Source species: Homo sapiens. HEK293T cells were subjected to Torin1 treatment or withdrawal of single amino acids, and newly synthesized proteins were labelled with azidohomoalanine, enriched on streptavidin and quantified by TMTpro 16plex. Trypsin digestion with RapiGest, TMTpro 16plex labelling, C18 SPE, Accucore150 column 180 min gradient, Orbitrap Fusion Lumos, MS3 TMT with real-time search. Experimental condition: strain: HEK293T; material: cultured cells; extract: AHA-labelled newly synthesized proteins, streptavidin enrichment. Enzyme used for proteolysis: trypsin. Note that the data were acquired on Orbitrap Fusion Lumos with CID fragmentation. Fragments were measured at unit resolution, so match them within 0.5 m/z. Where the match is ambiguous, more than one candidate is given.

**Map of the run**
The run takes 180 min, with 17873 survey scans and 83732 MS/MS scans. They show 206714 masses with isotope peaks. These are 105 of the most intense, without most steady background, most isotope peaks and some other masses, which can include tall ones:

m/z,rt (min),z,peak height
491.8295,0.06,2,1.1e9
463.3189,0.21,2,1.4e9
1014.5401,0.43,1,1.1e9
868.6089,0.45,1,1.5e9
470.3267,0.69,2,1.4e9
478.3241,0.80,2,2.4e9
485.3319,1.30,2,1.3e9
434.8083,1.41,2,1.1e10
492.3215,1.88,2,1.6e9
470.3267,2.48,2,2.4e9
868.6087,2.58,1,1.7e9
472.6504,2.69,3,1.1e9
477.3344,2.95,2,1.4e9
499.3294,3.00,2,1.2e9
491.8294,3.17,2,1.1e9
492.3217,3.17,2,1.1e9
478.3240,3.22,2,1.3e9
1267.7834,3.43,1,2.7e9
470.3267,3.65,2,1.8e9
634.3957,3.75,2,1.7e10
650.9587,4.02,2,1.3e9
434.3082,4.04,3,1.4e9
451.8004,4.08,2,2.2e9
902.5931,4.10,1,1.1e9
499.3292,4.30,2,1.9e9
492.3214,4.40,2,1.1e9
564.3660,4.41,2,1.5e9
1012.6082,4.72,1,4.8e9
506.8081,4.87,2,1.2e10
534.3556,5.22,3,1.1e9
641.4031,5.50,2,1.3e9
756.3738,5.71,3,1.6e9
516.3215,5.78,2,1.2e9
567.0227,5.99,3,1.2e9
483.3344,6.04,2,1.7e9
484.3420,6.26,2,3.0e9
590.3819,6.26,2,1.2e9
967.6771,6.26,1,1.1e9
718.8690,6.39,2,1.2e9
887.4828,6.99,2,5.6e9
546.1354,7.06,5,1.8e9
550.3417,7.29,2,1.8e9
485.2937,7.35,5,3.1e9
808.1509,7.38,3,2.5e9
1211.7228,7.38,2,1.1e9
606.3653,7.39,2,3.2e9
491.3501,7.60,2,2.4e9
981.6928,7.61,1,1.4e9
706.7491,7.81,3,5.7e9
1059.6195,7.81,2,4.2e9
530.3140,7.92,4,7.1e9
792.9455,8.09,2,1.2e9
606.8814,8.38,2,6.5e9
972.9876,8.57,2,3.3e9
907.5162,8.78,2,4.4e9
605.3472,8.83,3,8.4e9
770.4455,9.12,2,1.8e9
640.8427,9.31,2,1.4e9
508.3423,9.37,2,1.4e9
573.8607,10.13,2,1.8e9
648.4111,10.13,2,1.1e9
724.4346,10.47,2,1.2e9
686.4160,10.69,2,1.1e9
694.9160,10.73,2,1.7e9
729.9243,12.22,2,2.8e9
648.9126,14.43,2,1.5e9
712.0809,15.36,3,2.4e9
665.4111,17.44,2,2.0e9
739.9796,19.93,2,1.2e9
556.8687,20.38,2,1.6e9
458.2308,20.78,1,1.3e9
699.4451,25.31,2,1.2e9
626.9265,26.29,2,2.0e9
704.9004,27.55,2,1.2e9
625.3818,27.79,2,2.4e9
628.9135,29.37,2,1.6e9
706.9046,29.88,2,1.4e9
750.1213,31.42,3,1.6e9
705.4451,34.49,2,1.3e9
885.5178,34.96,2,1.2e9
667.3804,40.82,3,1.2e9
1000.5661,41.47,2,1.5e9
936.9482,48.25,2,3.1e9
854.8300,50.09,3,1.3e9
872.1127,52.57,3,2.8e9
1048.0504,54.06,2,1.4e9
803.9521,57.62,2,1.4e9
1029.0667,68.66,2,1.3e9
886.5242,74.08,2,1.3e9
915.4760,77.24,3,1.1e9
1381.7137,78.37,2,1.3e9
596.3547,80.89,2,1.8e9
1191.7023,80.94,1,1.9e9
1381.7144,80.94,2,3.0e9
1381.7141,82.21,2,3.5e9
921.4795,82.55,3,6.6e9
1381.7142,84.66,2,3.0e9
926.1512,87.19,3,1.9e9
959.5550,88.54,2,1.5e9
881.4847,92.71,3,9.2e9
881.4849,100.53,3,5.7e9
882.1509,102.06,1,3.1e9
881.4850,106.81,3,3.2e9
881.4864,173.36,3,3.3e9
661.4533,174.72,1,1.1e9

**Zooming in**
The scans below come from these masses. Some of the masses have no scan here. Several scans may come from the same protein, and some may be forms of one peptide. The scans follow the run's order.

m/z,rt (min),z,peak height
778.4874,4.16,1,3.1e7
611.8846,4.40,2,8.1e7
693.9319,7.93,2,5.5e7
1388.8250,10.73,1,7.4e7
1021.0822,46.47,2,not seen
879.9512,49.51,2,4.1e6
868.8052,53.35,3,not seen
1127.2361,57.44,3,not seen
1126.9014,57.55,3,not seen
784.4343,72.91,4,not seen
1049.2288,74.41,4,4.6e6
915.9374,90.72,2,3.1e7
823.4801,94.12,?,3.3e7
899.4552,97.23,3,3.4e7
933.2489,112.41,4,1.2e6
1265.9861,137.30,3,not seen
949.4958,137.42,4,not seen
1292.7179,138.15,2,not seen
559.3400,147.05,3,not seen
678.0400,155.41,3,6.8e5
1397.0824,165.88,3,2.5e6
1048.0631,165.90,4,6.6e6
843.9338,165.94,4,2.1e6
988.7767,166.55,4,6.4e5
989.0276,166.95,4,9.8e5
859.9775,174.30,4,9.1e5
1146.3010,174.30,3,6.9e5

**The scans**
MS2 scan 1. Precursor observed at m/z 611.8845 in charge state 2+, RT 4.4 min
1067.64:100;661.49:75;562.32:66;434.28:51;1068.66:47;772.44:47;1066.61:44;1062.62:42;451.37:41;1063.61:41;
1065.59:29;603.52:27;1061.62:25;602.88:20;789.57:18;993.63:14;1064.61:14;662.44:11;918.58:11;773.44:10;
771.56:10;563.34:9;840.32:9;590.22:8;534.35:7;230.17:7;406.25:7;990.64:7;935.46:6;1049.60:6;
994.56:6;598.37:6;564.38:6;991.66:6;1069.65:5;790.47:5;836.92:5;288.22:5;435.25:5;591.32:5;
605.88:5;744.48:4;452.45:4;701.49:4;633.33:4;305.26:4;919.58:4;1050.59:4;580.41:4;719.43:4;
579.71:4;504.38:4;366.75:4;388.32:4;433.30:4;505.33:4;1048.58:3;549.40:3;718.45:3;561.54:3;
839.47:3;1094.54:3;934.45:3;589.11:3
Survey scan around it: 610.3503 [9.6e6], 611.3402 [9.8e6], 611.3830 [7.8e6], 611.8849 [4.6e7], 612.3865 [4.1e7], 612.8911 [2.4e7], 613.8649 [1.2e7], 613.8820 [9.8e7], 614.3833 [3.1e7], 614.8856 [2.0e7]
Ions assigned: y2 = 288.22 | y5 = 661.49 | b2 = 562.32 | b5 = 935.46 | b6 = 1048.58 | a2 = 534.35 | precursor-H2O++ = 602.88 | b2 13C = 563.34 | y5 13C = 662.44
First choice: [TMTpro]-AWLLFLR [toss-up]
Protein: Platelet glycoprotein Ib alpha chain (GP1BA, P07359), if the peptide is right

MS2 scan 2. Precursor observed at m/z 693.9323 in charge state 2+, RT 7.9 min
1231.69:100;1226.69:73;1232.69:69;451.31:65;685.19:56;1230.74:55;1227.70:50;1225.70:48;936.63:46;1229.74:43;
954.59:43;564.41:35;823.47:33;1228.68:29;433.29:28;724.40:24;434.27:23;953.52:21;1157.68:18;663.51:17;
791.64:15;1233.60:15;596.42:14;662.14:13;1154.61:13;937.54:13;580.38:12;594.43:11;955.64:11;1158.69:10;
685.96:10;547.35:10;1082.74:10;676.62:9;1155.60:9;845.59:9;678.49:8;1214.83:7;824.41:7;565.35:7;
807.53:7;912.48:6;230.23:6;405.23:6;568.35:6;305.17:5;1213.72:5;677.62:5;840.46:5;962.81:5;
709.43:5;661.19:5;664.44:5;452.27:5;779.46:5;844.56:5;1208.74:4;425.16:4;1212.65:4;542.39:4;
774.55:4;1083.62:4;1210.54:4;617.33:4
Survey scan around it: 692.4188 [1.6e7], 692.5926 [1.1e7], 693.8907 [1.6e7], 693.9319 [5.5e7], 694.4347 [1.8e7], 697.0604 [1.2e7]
Ions assigned: -
First choice: unidentified

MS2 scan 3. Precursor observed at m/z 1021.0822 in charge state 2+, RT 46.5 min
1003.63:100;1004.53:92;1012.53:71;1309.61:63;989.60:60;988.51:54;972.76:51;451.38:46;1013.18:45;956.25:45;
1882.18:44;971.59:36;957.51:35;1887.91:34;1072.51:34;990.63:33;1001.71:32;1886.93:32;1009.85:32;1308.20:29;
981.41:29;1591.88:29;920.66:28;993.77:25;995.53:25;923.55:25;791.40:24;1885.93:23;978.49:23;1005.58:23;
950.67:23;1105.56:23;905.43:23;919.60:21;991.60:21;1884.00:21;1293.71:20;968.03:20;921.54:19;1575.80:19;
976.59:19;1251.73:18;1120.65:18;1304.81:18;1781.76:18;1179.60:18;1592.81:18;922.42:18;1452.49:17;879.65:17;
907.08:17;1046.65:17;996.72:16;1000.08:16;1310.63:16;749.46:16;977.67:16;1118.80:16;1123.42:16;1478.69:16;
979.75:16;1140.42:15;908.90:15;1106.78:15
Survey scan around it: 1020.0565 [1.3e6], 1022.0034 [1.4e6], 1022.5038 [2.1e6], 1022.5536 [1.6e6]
Ions assigned: y1 = 451.38 | y4 = 749.46 | y6 = 919.60 | y11 = 1478.69 | b5 = 791.40 | b9 = 1179.60 | b6-NH3 = 905.43 | b8-NH3 = 1105.56 | a7 = 995.53 | precursor-H2O++ = 1012.53
First choice: [TMTpro]-NSGEVMTVGINAIK[TMTpro] [very likely]
Protein: Protein SDA1 homolog (SDAD1, Q9NVU7)

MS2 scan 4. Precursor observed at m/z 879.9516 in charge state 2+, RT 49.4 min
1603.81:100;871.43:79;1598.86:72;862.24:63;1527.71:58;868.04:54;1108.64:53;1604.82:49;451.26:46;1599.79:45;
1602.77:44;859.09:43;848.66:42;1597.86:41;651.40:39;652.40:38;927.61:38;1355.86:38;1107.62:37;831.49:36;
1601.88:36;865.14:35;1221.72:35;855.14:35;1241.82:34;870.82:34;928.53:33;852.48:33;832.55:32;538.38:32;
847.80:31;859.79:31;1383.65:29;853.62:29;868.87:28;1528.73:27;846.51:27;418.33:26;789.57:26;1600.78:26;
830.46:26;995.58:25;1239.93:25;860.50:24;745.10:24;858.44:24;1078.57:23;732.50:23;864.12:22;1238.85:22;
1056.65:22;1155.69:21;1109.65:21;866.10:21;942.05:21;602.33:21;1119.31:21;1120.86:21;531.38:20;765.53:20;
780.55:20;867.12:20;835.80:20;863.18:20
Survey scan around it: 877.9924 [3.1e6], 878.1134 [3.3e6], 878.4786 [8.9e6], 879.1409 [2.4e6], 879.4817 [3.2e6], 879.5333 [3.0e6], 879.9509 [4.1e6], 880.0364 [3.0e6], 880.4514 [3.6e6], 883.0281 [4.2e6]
Ions assigned: y9 = 1107.62 | y11 = 1383.65 | b4 = 780.55 | b6 = 1056.65 | b10 = 1527.71 | precursor-H2O++ = 870.82 | b10 13C = 1528.73
First choice: [TMTpro]-AFEQYLNLEDGR [very likely]
Protein: TBC1 domain family member 7 (TBC1D7, Q9P0N9)

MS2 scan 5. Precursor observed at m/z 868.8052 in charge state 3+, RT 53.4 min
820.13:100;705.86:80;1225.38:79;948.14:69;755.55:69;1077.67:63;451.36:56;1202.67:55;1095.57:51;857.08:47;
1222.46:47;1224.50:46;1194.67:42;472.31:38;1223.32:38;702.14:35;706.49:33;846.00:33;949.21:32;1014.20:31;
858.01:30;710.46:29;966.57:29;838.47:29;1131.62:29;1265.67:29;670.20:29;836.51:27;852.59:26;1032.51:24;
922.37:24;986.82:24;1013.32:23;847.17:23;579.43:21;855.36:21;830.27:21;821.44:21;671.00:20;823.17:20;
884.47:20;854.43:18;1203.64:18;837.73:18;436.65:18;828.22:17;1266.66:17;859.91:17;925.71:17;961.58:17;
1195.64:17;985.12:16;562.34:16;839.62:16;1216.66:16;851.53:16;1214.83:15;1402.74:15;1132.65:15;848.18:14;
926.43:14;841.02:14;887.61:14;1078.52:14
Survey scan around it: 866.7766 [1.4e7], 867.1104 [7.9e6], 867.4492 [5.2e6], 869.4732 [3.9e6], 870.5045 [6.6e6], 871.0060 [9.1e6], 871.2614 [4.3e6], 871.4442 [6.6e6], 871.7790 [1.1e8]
Ions assigned: y1 = 451.36 | y2 = 579.43 | y3 = 710.46 | y4 = 838.47 | y5 = 966.57 | y6 = 1095.57 | y7 = 1194.67 | y8 = 1265.67 | y9 = 1402.74 | y9++ = 702.14 | b2 = 562.34 | b6 = 961.58 | b7 = 1032.51 | b8 = 1131.62 | b9 = 1202.67 | b11++ = 705.86 | b12++ = 755.55 | b13++ = 820.13 | b14++ = 884.47 | b15++ = 948.14 | b17++ = 1077.67 | y4-NH3 = 821.44 | y4 13C = 839.62 | b8 13C = 1132.65 | y7 13C = 1195.64 | b9 13C = 1203.64 | y8 13C = 1266.66
First choice: [TMTpro]-QEQVTAAVAHAVEQQMQK[TMTpro] [near certain]
Protein: Calcium homeostasis endoplasmic reticulum protein (CHERP, Q8IWX8)

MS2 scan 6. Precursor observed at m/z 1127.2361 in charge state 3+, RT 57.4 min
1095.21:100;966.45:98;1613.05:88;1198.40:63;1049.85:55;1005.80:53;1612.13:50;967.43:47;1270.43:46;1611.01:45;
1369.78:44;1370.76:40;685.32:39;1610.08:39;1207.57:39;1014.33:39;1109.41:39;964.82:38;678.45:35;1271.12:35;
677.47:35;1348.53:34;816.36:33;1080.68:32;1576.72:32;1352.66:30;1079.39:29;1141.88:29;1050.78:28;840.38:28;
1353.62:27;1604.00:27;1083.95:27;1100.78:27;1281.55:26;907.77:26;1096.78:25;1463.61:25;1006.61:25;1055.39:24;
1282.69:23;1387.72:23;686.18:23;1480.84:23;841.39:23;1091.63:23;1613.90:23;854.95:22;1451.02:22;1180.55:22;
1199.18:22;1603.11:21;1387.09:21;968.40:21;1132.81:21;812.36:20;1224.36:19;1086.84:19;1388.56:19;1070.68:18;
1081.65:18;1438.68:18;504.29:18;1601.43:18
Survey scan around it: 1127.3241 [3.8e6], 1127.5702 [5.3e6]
Ions assigned: y4 = 504.29 | y8 = 966.45 | y9 = 1079.39 | y10 = 1180.55 | y11 = 1281.55 | y12 = 1352.66 | y20++ = 1270.43 | y24++ = 1480.84 | b5 = 840.38 | b7 = 1369.78 | b7++ = 685.32 | b11++ = 907.77 | b12++ = 964.82 | b13++ = 1014.33 | b14++ = 1049.85 | b15++ = 1100.78 | b17++ = 1207.57 | b21++ = 1438.68 | b24++ = 1603.11 | b15-H2O++ = 1091.63 | a5 = 812.36 | y18++ or b13-H2O++ = 1005.80 | y8 13C = 967.43 | y11 13C = 1282.69 | y12 13C = 1353.62 | b7 13C = 1370.76
First choice: [TMTpro]-DESGFPK[TMTpro]PPSYN[Deamidated]VATTLPSYDEAER [very likely]
Protein: NEDD4 family-interacting protein 1 (NDFIP1, Q9BT67)

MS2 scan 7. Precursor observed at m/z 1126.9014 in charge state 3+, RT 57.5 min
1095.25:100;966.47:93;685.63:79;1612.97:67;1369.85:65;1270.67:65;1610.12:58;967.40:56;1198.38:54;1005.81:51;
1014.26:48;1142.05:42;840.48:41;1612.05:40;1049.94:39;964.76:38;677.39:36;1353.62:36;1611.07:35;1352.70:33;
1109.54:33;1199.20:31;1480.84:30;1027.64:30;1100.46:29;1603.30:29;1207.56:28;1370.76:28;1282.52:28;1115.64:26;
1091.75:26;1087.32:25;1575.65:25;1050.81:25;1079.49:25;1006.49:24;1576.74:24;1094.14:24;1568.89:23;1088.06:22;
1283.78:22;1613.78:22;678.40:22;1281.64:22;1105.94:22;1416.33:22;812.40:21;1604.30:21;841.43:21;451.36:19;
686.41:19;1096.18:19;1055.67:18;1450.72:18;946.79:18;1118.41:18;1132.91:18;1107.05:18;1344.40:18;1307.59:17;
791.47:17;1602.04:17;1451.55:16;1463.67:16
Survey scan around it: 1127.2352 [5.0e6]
Compared with scan 6, the neutral mass is about 1.00 Da lighter. Shared peaks include scan 6's b13++, b14++, b15++, b17++, y8, y9, y11 and y12.
Ions assigned: y8 = 966.47 | y9 = 1079.49 | y11 = 1281.64 | y12 = 1352.70 | y18++ = 1005.81 | b5 = 840.48 | b7 = 1369.85 | b7++ = 685.63 | b12++ = 964.76 | b13++ = 1014.26 | b14++ = 1049.94 | b15++ = 1100.46 | b17++ = 1207.56 | b17-H2O++ = 1198.38 | a5 = 812.40 | b5 13C = 841.43 | y8 13C = 967.40 | b7 13C = 1370.76
First choice: [TMTpro]-DESGFPK[TMTpro]PPSYNVATTLPSYDEAER [very likely]
Protein: NEDD4 family-interacting protein 1 (NDFIP1, Q9BT67)

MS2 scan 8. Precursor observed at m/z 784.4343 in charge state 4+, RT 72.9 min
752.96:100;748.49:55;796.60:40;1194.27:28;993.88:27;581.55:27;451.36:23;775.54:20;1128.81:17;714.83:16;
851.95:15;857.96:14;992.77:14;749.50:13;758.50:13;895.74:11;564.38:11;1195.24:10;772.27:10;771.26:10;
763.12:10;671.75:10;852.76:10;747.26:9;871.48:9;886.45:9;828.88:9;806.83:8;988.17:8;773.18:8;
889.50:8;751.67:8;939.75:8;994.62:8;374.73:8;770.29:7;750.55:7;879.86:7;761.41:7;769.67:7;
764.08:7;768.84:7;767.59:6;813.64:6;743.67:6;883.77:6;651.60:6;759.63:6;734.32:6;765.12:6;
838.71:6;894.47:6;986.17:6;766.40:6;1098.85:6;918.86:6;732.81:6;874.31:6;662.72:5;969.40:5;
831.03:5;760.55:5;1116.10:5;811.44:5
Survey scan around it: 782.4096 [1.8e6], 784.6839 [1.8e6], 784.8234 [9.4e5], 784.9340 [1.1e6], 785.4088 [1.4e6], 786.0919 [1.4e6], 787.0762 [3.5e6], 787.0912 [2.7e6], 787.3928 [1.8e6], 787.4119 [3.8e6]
Ions assigned: -
First choice: not identified

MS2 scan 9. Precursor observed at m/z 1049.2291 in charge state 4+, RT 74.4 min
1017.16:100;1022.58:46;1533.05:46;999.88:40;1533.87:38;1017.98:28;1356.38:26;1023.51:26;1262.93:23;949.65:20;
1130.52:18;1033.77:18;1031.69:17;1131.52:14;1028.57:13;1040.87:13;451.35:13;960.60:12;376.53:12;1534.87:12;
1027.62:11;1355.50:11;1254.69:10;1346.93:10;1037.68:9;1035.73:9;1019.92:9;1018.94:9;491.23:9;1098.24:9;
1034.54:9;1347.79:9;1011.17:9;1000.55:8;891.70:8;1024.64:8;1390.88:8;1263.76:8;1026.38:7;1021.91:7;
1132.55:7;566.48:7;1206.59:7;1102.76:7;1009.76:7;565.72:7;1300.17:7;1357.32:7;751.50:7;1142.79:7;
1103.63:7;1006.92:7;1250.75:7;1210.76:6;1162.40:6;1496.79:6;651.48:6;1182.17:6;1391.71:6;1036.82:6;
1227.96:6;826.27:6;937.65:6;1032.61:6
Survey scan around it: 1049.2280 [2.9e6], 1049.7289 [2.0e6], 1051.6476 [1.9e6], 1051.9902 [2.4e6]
Ions assigned: -
First choice: not identified

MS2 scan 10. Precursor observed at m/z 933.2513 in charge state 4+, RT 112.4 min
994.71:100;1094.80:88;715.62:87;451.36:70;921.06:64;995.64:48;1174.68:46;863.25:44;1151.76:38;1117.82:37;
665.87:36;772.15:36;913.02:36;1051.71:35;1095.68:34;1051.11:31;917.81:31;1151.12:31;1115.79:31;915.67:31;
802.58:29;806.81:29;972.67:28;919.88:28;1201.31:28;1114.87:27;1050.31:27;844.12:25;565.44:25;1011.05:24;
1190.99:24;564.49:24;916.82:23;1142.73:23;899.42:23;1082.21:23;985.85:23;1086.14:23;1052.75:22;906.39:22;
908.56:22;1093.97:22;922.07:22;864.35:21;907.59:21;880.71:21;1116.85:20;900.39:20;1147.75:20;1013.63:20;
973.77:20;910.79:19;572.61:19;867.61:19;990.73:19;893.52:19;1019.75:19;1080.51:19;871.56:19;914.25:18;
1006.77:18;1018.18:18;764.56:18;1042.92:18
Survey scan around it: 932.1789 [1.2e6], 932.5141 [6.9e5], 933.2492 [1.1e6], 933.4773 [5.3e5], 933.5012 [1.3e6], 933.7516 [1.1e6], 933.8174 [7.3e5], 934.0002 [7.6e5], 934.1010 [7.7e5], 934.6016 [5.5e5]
Ions assigned: y1 = 451.36 | y2 = 565.44 | y4 = 764.56 | y5 = 893.52 | y6 = 1006.77 | y7++ = 572.61 | y13++ = 844.12 | y14++ = 908.56 | y16++ = 994.71 | y17++ = 1051.11 | y18++ = 1094.80 | y19++ = 1151.12 | b6 = 802.58 | b8 = 972.67 | b15-H2O++ or y21+++ = 863.25 | b8 13C = 973.77
First choice: [TMTpro]-AAQAGVAVGDWVLSIDGENAGSLTHIEAQNK[TMTpro] [very likely]
Protein: PDZ and LIM domain protein 7 (PDLIM7, Q9NR12)

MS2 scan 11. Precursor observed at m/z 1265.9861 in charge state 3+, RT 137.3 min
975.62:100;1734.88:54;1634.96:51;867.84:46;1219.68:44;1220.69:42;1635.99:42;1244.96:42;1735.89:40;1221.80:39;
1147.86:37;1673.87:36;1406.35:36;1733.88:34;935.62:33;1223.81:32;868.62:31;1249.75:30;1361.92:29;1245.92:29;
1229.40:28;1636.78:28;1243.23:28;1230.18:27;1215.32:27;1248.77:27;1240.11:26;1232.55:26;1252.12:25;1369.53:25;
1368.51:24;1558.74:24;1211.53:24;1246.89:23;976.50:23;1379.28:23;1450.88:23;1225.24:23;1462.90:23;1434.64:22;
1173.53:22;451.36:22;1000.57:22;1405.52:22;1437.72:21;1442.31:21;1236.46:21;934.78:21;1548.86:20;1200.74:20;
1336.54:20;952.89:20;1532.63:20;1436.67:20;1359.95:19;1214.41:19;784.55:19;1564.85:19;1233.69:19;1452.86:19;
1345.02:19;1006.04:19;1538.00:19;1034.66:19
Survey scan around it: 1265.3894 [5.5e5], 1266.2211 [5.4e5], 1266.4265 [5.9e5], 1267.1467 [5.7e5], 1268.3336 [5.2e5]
Ions assigned: y1 = 451.36 | y5 = 935.62 | y6 = 1034.66 | y10 = 1462.90 | y13 = 1733.88 | y13++ = 867.84 | y15++ = 952.89 | y20++ = 1244.96 | b8 = 1219.68 | b10 = 1434.64
First choice: [TMTpro]-EVLVEDMVSQEEAQGLPSSELDAVENQLK[TMTpro] as its M+1 isotope [toss-up]; alternatively [TMTpro]-EVLVEDMVSQ[Deamidated]EEAQGLPSSELDAVENQLK[TMTpro] [long shot]; alternatively [TMTpro]-EVLVEDMVSQEEAQ[Deamidated]GLPSSELDAVENQLK[TMTpro] [long shot]
Protein: Zinc finger protein 24 (ZNF24, P17028)

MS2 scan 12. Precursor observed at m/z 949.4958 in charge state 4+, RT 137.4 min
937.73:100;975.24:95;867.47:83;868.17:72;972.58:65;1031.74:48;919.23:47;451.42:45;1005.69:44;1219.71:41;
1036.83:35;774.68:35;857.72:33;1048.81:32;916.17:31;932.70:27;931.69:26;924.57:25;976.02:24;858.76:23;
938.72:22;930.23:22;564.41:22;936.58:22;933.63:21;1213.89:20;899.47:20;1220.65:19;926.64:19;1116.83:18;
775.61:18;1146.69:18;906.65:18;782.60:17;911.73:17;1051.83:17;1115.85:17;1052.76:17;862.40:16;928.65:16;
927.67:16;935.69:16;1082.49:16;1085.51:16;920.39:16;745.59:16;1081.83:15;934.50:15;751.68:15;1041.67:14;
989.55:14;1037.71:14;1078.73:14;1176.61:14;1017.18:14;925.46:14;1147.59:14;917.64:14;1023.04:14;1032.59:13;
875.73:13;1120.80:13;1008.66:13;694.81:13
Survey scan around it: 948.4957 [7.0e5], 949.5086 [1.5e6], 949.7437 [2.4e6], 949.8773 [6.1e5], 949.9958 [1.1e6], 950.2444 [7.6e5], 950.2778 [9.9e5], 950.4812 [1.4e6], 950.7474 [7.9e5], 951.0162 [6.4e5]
Ions assigned: y1 = 451.42 | y2 = 564.41 | y5 = 935.69 | y13++ = 867.47 | y18++ = 1116.83 | b4 = 745.59 | b6 = 989.55 | b7 = 1120.80 | b8 = 1219.71 | b15++ = 975.24 | b16++ = 1031.74 | b14-H2O++ = 937.73
First choice: [TMTpro]-EVLVEDMVSQEEAQGLPSSELDAVENQLK[TMTpro] [very likely]
Protein: Zinc finger protein 24 (ZNF24, P17028)

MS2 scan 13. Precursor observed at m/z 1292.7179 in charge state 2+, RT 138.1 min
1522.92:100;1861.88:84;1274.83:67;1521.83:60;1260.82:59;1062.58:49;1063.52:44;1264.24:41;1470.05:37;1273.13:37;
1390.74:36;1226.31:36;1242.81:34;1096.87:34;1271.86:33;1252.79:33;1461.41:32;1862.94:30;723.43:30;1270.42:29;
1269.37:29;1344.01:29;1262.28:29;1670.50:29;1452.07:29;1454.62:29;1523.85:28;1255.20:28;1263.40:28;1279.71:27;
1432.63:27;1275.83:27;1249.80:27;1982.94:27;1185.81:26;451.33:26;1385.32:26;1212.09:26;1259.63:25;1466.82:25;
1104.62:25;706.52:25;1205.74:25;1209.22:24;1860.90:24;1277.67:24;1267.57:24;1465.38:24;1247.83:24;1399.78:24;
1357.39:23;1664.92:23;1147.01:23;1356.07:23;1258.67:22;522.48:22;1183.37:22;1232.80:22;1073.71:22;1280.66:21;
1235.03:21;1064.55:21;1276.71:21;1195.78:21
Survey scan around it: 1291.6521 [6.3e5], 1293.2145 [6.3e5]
Ions assigned: y1 = 451.33 | y2 = 522.48 | y4 = 706.52 | y11 = 1521.83 | y14 = 1860.90 | y17++ = 1096.87 | b4 = 723.43 | b7 = 1062.58 | b9 = 1274.83 | b9 13C = 1275.83
First choice: [TMTpro]-SPSFPLEPDDEVFLAIAK[TMTpro] as its M+1 isotope [toss-up]; alternatively [TMTpro]-DQYPQQSLEQIGTRIAK[TMTpro] as its M+1 isotope [long shot]
The evidence is split between these peptides.
Protein: TBC1 domain family member 7 (TBC1D7, Q9P0N9), if the peptide is right

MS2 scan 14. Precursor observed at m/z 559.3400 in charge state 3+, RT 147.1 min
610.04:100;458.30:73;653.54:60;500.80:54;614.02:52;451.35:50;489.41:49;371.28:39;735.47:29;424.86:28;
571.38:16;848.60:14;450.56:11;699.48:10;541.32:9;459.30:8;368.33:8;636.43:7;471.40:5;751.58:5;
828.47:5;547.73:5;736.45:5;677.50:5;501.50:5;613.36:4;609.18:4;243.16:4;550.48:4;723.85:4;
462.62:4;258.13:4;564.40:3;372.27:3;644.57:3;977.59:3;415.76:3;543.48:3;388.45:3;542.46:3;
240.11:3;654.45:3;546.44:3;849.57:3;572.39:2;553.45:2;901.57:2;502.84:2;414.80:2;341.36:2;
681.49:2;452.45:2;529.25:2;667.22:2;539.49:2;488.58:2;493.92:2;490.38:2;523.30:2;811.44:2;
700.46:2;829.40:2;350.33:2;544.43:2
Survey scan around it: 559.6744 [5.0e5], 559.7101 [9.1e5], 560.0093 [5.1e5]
Ions assigned: y3 = 371.28 | y4 = 458.30 | y5 = 571.38 | y6 = 699.48 | y7 = 828.47 | y7++ = 414.80 | y8++ = 471.40 | b3 = 636.43 | b4 = 735.47 | b5 = 848.60 | b5++ = 424.86 | b6 = 977.59 | b6++ = 489.41 | b8++ = 610.04 | b9++ = 653.54 | b11++ = 751.58 | y3 13C = 372.27 | y4 13C = 459.30 | y5 13C = 572.39 | y6 13C = 700.46 | b4 13C = 736.45 | y7 13C = 829.40 | b5 13C = 849.57
First choice: [TMTpro]-LFAVLEQLSPVR [near certain]
Protein: WD repeat-containing protein WRAP73 (WRAP73, Q9P2S5)

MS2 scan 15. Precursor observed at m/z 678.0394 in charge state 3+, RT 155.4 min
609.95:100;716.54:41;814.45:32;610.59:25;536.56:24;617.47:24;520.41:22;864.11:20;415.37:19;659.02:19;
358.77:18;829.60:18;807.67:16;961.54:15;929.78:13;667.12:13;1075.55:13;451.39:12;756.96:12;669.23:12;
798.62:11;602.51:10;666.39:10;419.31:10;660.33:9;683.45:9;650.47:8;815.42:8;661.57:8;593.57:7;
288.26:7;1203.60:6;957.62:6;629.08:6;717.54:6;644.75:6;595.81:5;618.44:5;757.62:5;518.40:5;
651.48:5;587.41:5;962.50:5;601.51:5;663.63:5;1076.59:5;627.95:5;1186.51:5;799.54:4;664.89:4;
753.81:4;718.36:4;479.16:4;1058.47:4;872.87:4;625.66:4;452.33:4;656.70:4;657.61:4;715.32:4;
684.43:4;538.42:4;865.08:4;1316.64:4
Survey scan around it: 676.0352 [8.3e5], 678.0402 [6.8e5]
Ions assigned: y2 = 288.26 | y3 = 419.31 | y4 = 520.41 | y5 = 683.45 | y6 = 814.45 | y7 = 961.54 | y8 = 1075.55 | y8++ = 538.42 | y9 = 1203.60 | y9++ = 602.51 | y10 = 1316.64 | y10++ = 659.02 | b2 = 518.40 | b3 = 617.47 | b4 = 716.54 | b4++ = 358.77 | b5 = 829.60 | b5++ = 415.37 | b6 = 957.62 | b7++ = 536.56 | b8++ = 609.95 | b10++ = 756.96 | b11++ = 807.67 | b13++ = 929.78 | b11-H2O++ = 798.62 | b12-H2O++ = 864.11 | y5-NH3 or b9-H2O++ = 666.39 | b3 13C = 618.44 | y5 13C = 684.43 | b4 13C = 717.54 | y6 13C = 815.42 | y7 13C = 962.50 | y8 13C = 1076.59
First choice: [TMTpro]-VNVVLQNFMYTMLR [near certain]
Protein: Protein SDA1 homolog (SDAD1, Q9NVU7)

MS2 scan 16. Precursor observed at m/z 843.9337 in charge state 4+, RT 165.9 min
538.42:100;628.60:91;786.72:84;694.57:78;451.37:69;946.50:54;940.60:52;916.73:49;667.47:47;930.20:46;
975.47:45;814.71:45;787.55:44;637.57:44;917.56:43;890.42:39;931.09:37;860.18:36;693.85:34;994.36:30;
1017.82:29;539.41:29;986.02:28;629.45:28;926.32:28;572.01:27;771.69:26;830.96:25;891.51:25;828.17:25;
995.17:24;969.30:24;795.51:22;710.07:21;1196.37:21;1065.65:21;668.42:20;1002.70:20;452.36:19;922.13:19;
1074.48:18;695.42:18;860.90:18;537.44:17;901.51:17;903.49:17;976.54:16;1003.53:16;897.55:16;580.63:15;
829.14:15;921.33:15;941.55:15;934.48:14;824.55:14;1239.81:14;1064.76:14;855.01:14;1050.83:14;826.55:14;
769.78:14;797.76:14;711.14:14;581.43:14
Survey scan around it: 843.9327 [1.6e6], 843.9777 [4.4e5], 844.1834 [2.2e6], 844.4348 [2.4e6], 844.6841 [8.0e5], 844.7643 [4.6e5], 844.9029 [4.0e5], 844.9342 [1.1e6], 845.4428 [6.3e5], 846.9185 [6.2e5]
Ions assigned: y1 = 451.37 | y2 = 538.42 | y3 = 667.47 | y4 = 795.51 | y11++ = 771.69 | y12++ = 828.17 | y13++ = 901.51 | y14++ = 930.20 | y15++ = 994.36 | y16++ = 1050.83 | b6 = 926.32 | b12++ = 786.72 | b13++ = 860.18 | b14++ = 916.73 | b17-H2O++ = 1064.76 | y1 13C = 452.36 | y2 13C = 539.41 | y3 13C = 668.42
First choice: [TMTpro]-NAADSYFSLLQGFINSLDESTQESK[TMTpro] [very likely]
Protein: BRO1 domain-containing protein BROX (BROX, Q5VW32)

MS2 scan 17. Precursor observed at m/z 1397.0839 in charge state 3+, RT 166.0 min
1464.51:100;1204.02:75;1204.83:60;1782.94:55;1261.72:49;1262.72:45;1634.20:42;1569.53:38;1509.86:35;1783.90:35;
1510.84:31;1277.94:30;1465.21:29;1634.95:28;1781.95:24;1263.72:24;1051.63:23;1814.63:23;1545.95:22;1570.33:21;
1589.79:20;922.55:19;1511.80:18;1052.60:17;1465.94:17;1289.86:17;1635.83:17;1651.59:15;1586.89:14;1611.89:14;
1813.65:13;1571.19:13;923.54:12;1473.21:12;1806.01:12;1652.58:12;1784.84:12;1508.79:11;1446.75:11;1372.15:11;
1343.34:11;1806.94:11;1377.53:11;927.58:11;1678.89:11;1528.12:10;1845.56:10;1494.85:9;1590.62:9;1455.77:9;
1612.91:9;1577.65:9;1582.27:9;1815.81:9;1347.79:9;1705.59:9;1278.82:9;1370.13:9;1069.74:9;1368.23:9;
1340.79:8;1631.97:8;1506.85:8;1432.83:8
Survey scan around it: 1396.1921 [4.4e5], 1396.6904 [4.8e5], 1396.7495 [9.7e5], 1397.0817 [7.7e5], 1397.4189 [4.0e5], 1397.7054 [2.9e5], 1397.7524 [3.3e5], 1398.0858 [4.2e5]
Ions assigned: y5 = 927.58 | y7 = 1069.74 | y11 = 1509.86 | y19++ = 1204.02 | b6 = 922.55 | b7 = 1051.63 | b9 = 1261.72 | b12 = 1634.95 | b13 = 1781.95 | b10-H2O = 1340.79 | b6 13C = 923.54 | b9 13C = 1262.72 | y11 13C = 1510.84 | b12 13C = 1635.83
First choice: [TMTpro]-ANYGLVEPIPFEFPPTSVQWTPETLAAFDLTK[TMTpro] as its M+2 isotope [toss-up]; alternatively [TMTpro]-ANYGLVEPIPFEFPPTSVQ[Deamidated]WTPETLAAFDLTK[TMTpro] as its M+1 isotope [long shot]; alternatively [TMTpro]-AN[Deamidated]YGLVEPIPFEFPPTSVQWTPETLAAFDLTK[TMTpro] as its M+1 isotope [long shot]
The extra dalton could be deamidation or an isotope peak.
Protein: BRO1 domain-containing protein BROX (BROX, Q5VW32)

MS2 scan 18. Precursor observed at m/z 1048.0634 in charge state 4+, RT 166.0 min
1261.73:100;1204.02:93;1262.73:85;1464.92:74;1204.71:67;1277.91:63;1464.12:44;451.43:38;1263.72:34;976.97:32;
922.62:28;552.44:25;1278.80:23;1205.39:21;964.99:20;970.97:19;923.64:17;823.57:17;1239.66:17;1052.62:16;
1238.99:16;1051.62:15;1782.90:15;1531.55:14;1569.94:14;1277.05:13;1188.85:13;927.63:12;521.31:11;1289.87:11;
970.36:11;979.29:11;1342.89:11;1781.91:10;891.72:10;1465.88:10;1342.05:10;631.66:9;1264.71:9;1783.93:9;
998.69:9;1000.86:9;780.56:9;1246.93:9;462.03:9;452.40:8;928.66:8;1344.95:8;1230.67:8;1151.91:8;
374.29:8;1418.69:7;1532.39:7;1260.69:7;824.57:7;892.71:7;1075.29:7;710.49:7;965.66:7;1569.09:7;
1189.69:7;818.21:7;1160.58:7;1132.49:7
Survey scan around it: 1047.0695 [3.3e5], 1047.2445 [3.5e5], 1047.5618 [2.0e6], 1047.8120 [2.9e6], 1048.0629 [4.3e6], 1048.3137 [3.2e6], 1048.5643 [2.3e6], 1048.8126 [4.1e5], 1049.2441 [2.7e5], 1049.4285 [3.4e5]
Ions assigned: y1 = 451.43 | y2 = 552.44 | y4 = 780.56 | y5 = 927.63 | y6 = 998.69 | y19++ = 1204.02 | y20++ = 1277.05 | y21++ = 1342.05 | y23++ = 1464.12 | y25++ = 1569.09 | b4 = 710.49 | b5 = 823.57 | b6 = 922.62 | b6++ = 462.03 | b7 = 1051.62 | b9 = 1261.73 | b9++ = 631.66 | b12++ = 818.21 | b13 = 1781.91 | b13++ = 891.72 | b18++ = 1132.49 | y7-NH3 = 1052.62 | y1 13C = 452.40 | b5 13C = 824.57 | b6 13C = 923.64 | y5 13C = 928.66 | b9 13C = 1262.73
First choice: [TMTpro]-ANYGLVEPIPFEFPPTSVQWTPETLAAFDLTK[TMTpro] as its M+2 isotope [likely]; alternatively [TMTpro]-ANYGLVEPIPFEFPPTSVQ[Deamidated]WTPETLAAFDLTK[TMTpro] as its M+1 isotope [long shot]
The extra dalton could be deamidation or an isotope peak.
Protein: BRO1 domain-containing protein BROX (BROX, Q5VW32)

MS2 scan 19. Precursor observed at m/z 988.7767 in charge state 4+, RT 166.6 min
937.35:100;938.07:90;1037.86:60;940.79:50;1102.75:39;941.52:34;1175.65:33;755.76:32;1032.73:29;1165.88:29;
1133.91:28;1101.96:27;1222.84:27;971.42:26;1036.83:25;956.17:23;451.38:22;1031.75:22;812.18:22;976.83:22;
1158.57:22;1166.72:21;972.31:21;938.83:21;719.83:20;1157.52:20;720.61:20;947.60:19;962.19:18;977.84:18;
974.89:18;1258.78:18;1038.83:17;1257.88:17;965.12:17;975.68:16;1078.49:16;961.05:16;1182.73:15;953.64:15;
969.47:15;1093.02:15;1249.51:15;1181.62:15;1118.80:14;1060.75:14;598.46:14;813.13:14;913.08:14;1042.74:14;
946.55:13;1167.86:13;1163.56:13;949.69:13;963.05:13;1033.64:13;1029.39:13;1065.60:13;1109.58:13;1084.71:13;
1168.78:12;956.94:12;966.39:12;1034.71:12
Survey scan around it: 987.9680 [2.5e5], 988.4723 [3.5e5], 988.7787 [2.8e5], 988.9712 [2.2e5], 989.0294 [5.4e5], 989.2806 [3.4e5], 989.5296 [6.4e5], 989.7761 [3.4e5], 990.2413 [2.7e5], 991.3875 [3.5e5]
Ions assigned: y15++ = 937.35 | y18++ = 1101.96 | y19++ = 1165.88 | y21++ = 1257.88 | b6 = 947.60 | b8 = 1181.62 | y8-NH3 = 1065.60 | b8-H2O = 1163.56
First choice: [TMTpro]-ELLSEASFQEALQESIPDIQAHEWVPLWLLR [very likely]
Protein: Glutamate--cysteine ligase regulatory subunit (GCLM, P48507)

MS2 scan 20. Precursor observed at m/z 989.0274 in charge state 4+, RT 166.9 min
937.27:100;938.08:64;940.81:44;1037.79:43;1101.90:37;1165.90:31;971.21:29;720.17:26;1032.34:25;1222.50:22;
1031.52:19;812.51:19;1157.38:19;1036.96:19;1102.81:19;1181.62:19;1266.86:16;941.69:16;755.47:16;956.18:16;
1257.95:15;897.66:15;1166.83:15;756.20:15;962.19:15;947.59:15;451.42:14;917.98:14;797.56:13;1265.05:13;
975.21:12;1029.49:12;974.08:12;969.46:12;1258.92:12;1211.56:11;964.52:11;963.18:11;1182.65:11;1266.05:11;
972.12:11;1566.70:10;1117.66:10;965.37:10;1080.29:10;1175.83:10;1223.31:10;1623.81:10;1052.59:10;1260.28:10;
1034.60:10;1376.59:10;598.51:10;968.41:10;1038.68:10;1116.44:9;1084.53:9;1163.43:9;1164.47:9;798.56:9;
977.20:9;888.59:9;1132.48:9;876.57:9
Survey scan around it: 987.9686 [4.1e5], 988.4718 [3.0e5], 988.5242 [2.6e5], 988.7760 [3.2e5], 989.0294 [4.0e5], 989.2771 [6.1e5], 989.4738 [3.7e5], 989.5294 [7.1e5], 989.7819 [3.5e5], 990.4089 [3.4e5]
Ions assigned: y6 = 797.56 | y9 = 1211.56 | y14++ = 888.59 | y15++ = 937.27 | y17++ = 1036.96 | y18++ = 1101.90 | y19++ = 1165.90 | y20++ = 1222.50 | y21++ = 1257.95 | b5 = 876.57 | b6 = 947.59 | b7 = 1034.60 | b8 = 1181.62 | b14++ = 940.81 | b15-H2O++ = 975.21 | b17-H2O++ = 1080.29 | b8 13C = 1182.65
First choice: [TMTpro]-ELLSEASFQEALQESIPDIQAHEWVPLWLLR as its M+1 isotope [likely]; alternatively [TMTpro]-ELLSEASFQ[Deamidated]EALQESIPDIQAHEWVPLWLLR [long shot]
The extra dalton could be deamidation or an isotope peak.
Protein: Glutamate--cysteine ligase regulatory subunit (GCLM, P48507)

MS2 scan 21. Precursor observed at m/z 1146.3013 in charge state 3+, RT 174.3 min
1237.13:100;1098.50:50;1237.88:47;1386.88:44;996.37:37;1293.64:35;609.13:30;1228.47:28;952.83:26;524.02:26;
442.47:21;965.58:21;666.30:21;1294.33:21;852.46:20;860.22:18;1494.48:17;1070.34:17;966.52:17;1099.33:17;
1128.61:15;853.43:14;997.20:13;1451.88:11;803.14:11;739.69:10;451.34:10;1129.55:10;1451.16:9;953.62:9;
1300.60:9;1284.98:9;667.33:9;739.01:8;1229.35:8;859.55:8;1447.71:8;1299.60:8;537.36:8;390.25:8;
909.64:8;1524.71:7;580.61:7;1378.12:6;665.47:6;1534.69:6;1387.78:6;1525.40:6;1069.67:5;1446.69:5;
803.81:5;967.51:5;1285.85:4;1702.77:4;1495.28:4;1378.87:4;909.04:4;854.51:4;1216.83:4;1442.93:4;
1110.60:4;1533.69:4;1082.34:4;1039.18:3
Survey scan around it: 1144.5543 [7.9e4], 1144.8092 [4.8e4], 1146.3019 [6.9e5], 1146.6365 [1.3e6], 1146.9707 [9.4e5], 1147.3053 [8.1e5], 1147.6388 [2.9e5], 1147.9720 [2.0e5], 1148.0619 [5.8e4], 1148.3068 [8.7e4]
Ions assigned: y1 = 451.34 | y2++ = 442.47 | y3++ = 524.02 | y4++ = 580.61 | y5 = 1216.83 | y5++ = 609.13 | y6++ = 665.47 | y7++ = 739.01 | y8++ = 803.14 | y9++ = 859.55 | y11++ = 952.83 | y12++ = 996.37 | y13++ = 1069.67 | y14++ = 1098.50 | y16++ = 1237.13 | y17++ = 1293.64 | y19++ = 1451.16 | y20++ = 1524.71 | b3 = 390.25 | b4 = 537.36 | b5 = 666.30 | b6 = 852.46 | b7 = 965.58 | b8 = 1128.61 | b10 = 1299.60 | b11 = 1446.69 | b12 = 1533.69 | b8-H2O = 1110.60 | b14-NH3 = 1702.77 | b5 13C = 667.33 | b6 13C = 853.43 | b8 13C = 1129.55
First choice: [Acetyl]-SFIFEWIYNGFSSVLQFLGLYK[TMTpro]K[TMTpro] [near certain]
Protein: Small COPII coat GTPase SAR1A (SAR1A, Q9NR31)

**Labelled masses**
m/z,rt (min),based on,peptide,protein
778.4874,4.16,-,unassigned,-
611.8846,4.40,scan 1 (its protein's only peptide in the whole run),[TMTpro]-AWLLFLR (uncertain),"GP1BA, if the peptide is right (rests on one peptide)"
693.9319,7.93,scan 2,unassigned,-
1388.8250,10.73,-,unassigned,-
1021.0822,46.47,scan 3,[TMTpro]-NSGEVMTVGINAIK[TMTpro],SDAD1
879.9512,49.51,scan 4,[TMTpro]-AFEQYLNLEDGR,TBC1D7
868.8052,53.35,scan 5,[TMTpro]-QEQVTAAVAHAVEQQMQK[TMTpro],CHERP
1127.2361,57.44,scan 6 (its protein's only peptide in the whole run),[TMTpro]-DESGFPK[TMTpro]PPSYN[Deamidated]VATTLPSYDEAER,NDFIP1 (rests on one peptide)
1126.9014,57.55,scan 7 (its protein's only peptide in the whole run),[TMTpro]-DESGFPK[TMTpro]PPSYNVATTLPSYDEAER,NDFIP1 (rests on one peptide)
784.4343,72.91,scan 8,unassigned,-
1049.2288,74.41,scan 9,unassigned,-
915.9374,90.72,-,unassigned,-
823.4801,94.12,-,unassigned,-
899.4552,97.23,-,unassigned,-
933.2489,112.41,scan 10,[TMTpro]-AAQAGVAVGDWVLSIDGENAGSLTHIEAQNK[TMTpro],PDLIM7
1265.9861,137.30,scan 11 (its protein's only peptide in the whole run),[TMTpro]-EVLVEDMVSQEEAQGLPSSELDAVENQLK[TMTpro] as its M+1 isotope (modification uncertain),ZNF24 (rests on one peptide)
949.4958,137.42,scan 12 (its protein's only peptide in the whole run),[TMTpro]-EVLVEDMVSQEEAQGLPSSELDAVENQLK[TMTpro],ZNF24 (rests on one peptide)
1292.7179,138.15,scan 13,[TMTpro]-SPSFPLEPDDEVFLAIAK[TMTpro] as its M+1 isotope (only a guess),"TBC1D7, if the peptide is right"
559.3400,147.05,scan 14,[TMTpro]-LFAVLEQLSPVR,WRAP73
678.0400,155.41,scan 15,[TMTpro]-VNVVLQNFMYTMLR,SDAD1
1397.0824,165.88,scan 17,[TMTpro]-ANYGLVEPIPFEFPPTSVQWTPETLAAFDLTK[TMTpro] as its M+2 isotope (uncertain),BROX
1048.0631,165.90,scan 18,[TMTpro]-ANYGLVEPIPFEFPPTSVQWTPETLAAFDLTK[TMTpro] as its M+2 isotope (uncertain),BROX
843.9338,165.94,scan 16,[TMTpro]-NAADSYFSLLQGFINSLDESTQESK[TMTpro],BROX
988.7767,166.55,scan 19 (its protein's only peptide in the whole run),[TMTpro]-ELLSEASFQEALQESIPDIQAHEWVPLWLLR,GCLM (rests on one peptide)
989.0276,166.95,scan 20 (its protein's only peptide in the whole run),[TMTpro]-ELLSEASFQEALQESIPDIQAHEWVPLWLLR as its M+1 isotope (uncertain),GCLM (rests on one peptide)
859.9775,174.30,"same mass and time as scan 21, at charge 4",[Acetyl]-SFIFEWIYNGFSSVLQFLGLYK[TMTpro]K[TMTpro],SAR1A
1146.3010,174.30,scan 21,[Acetyl]-SFIFEWIYNGFSSVLQFLGLYK[TMTpro]K[TMTpro],SAR1A

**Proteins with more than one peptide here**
- Scans 3 and 15: 2 peptides of Protein SDA1 homolog (SDAD1, Q9NVU7). These scans cover residues 157-170 and 386-399 of its 687 residues.
- Scans 16, 17 and 18: 2 peptides of BRO1 domain-containing protein BROX (BROX, Q5VW32). These scans cover residues 59-83 and 346-377 of its 411 residues.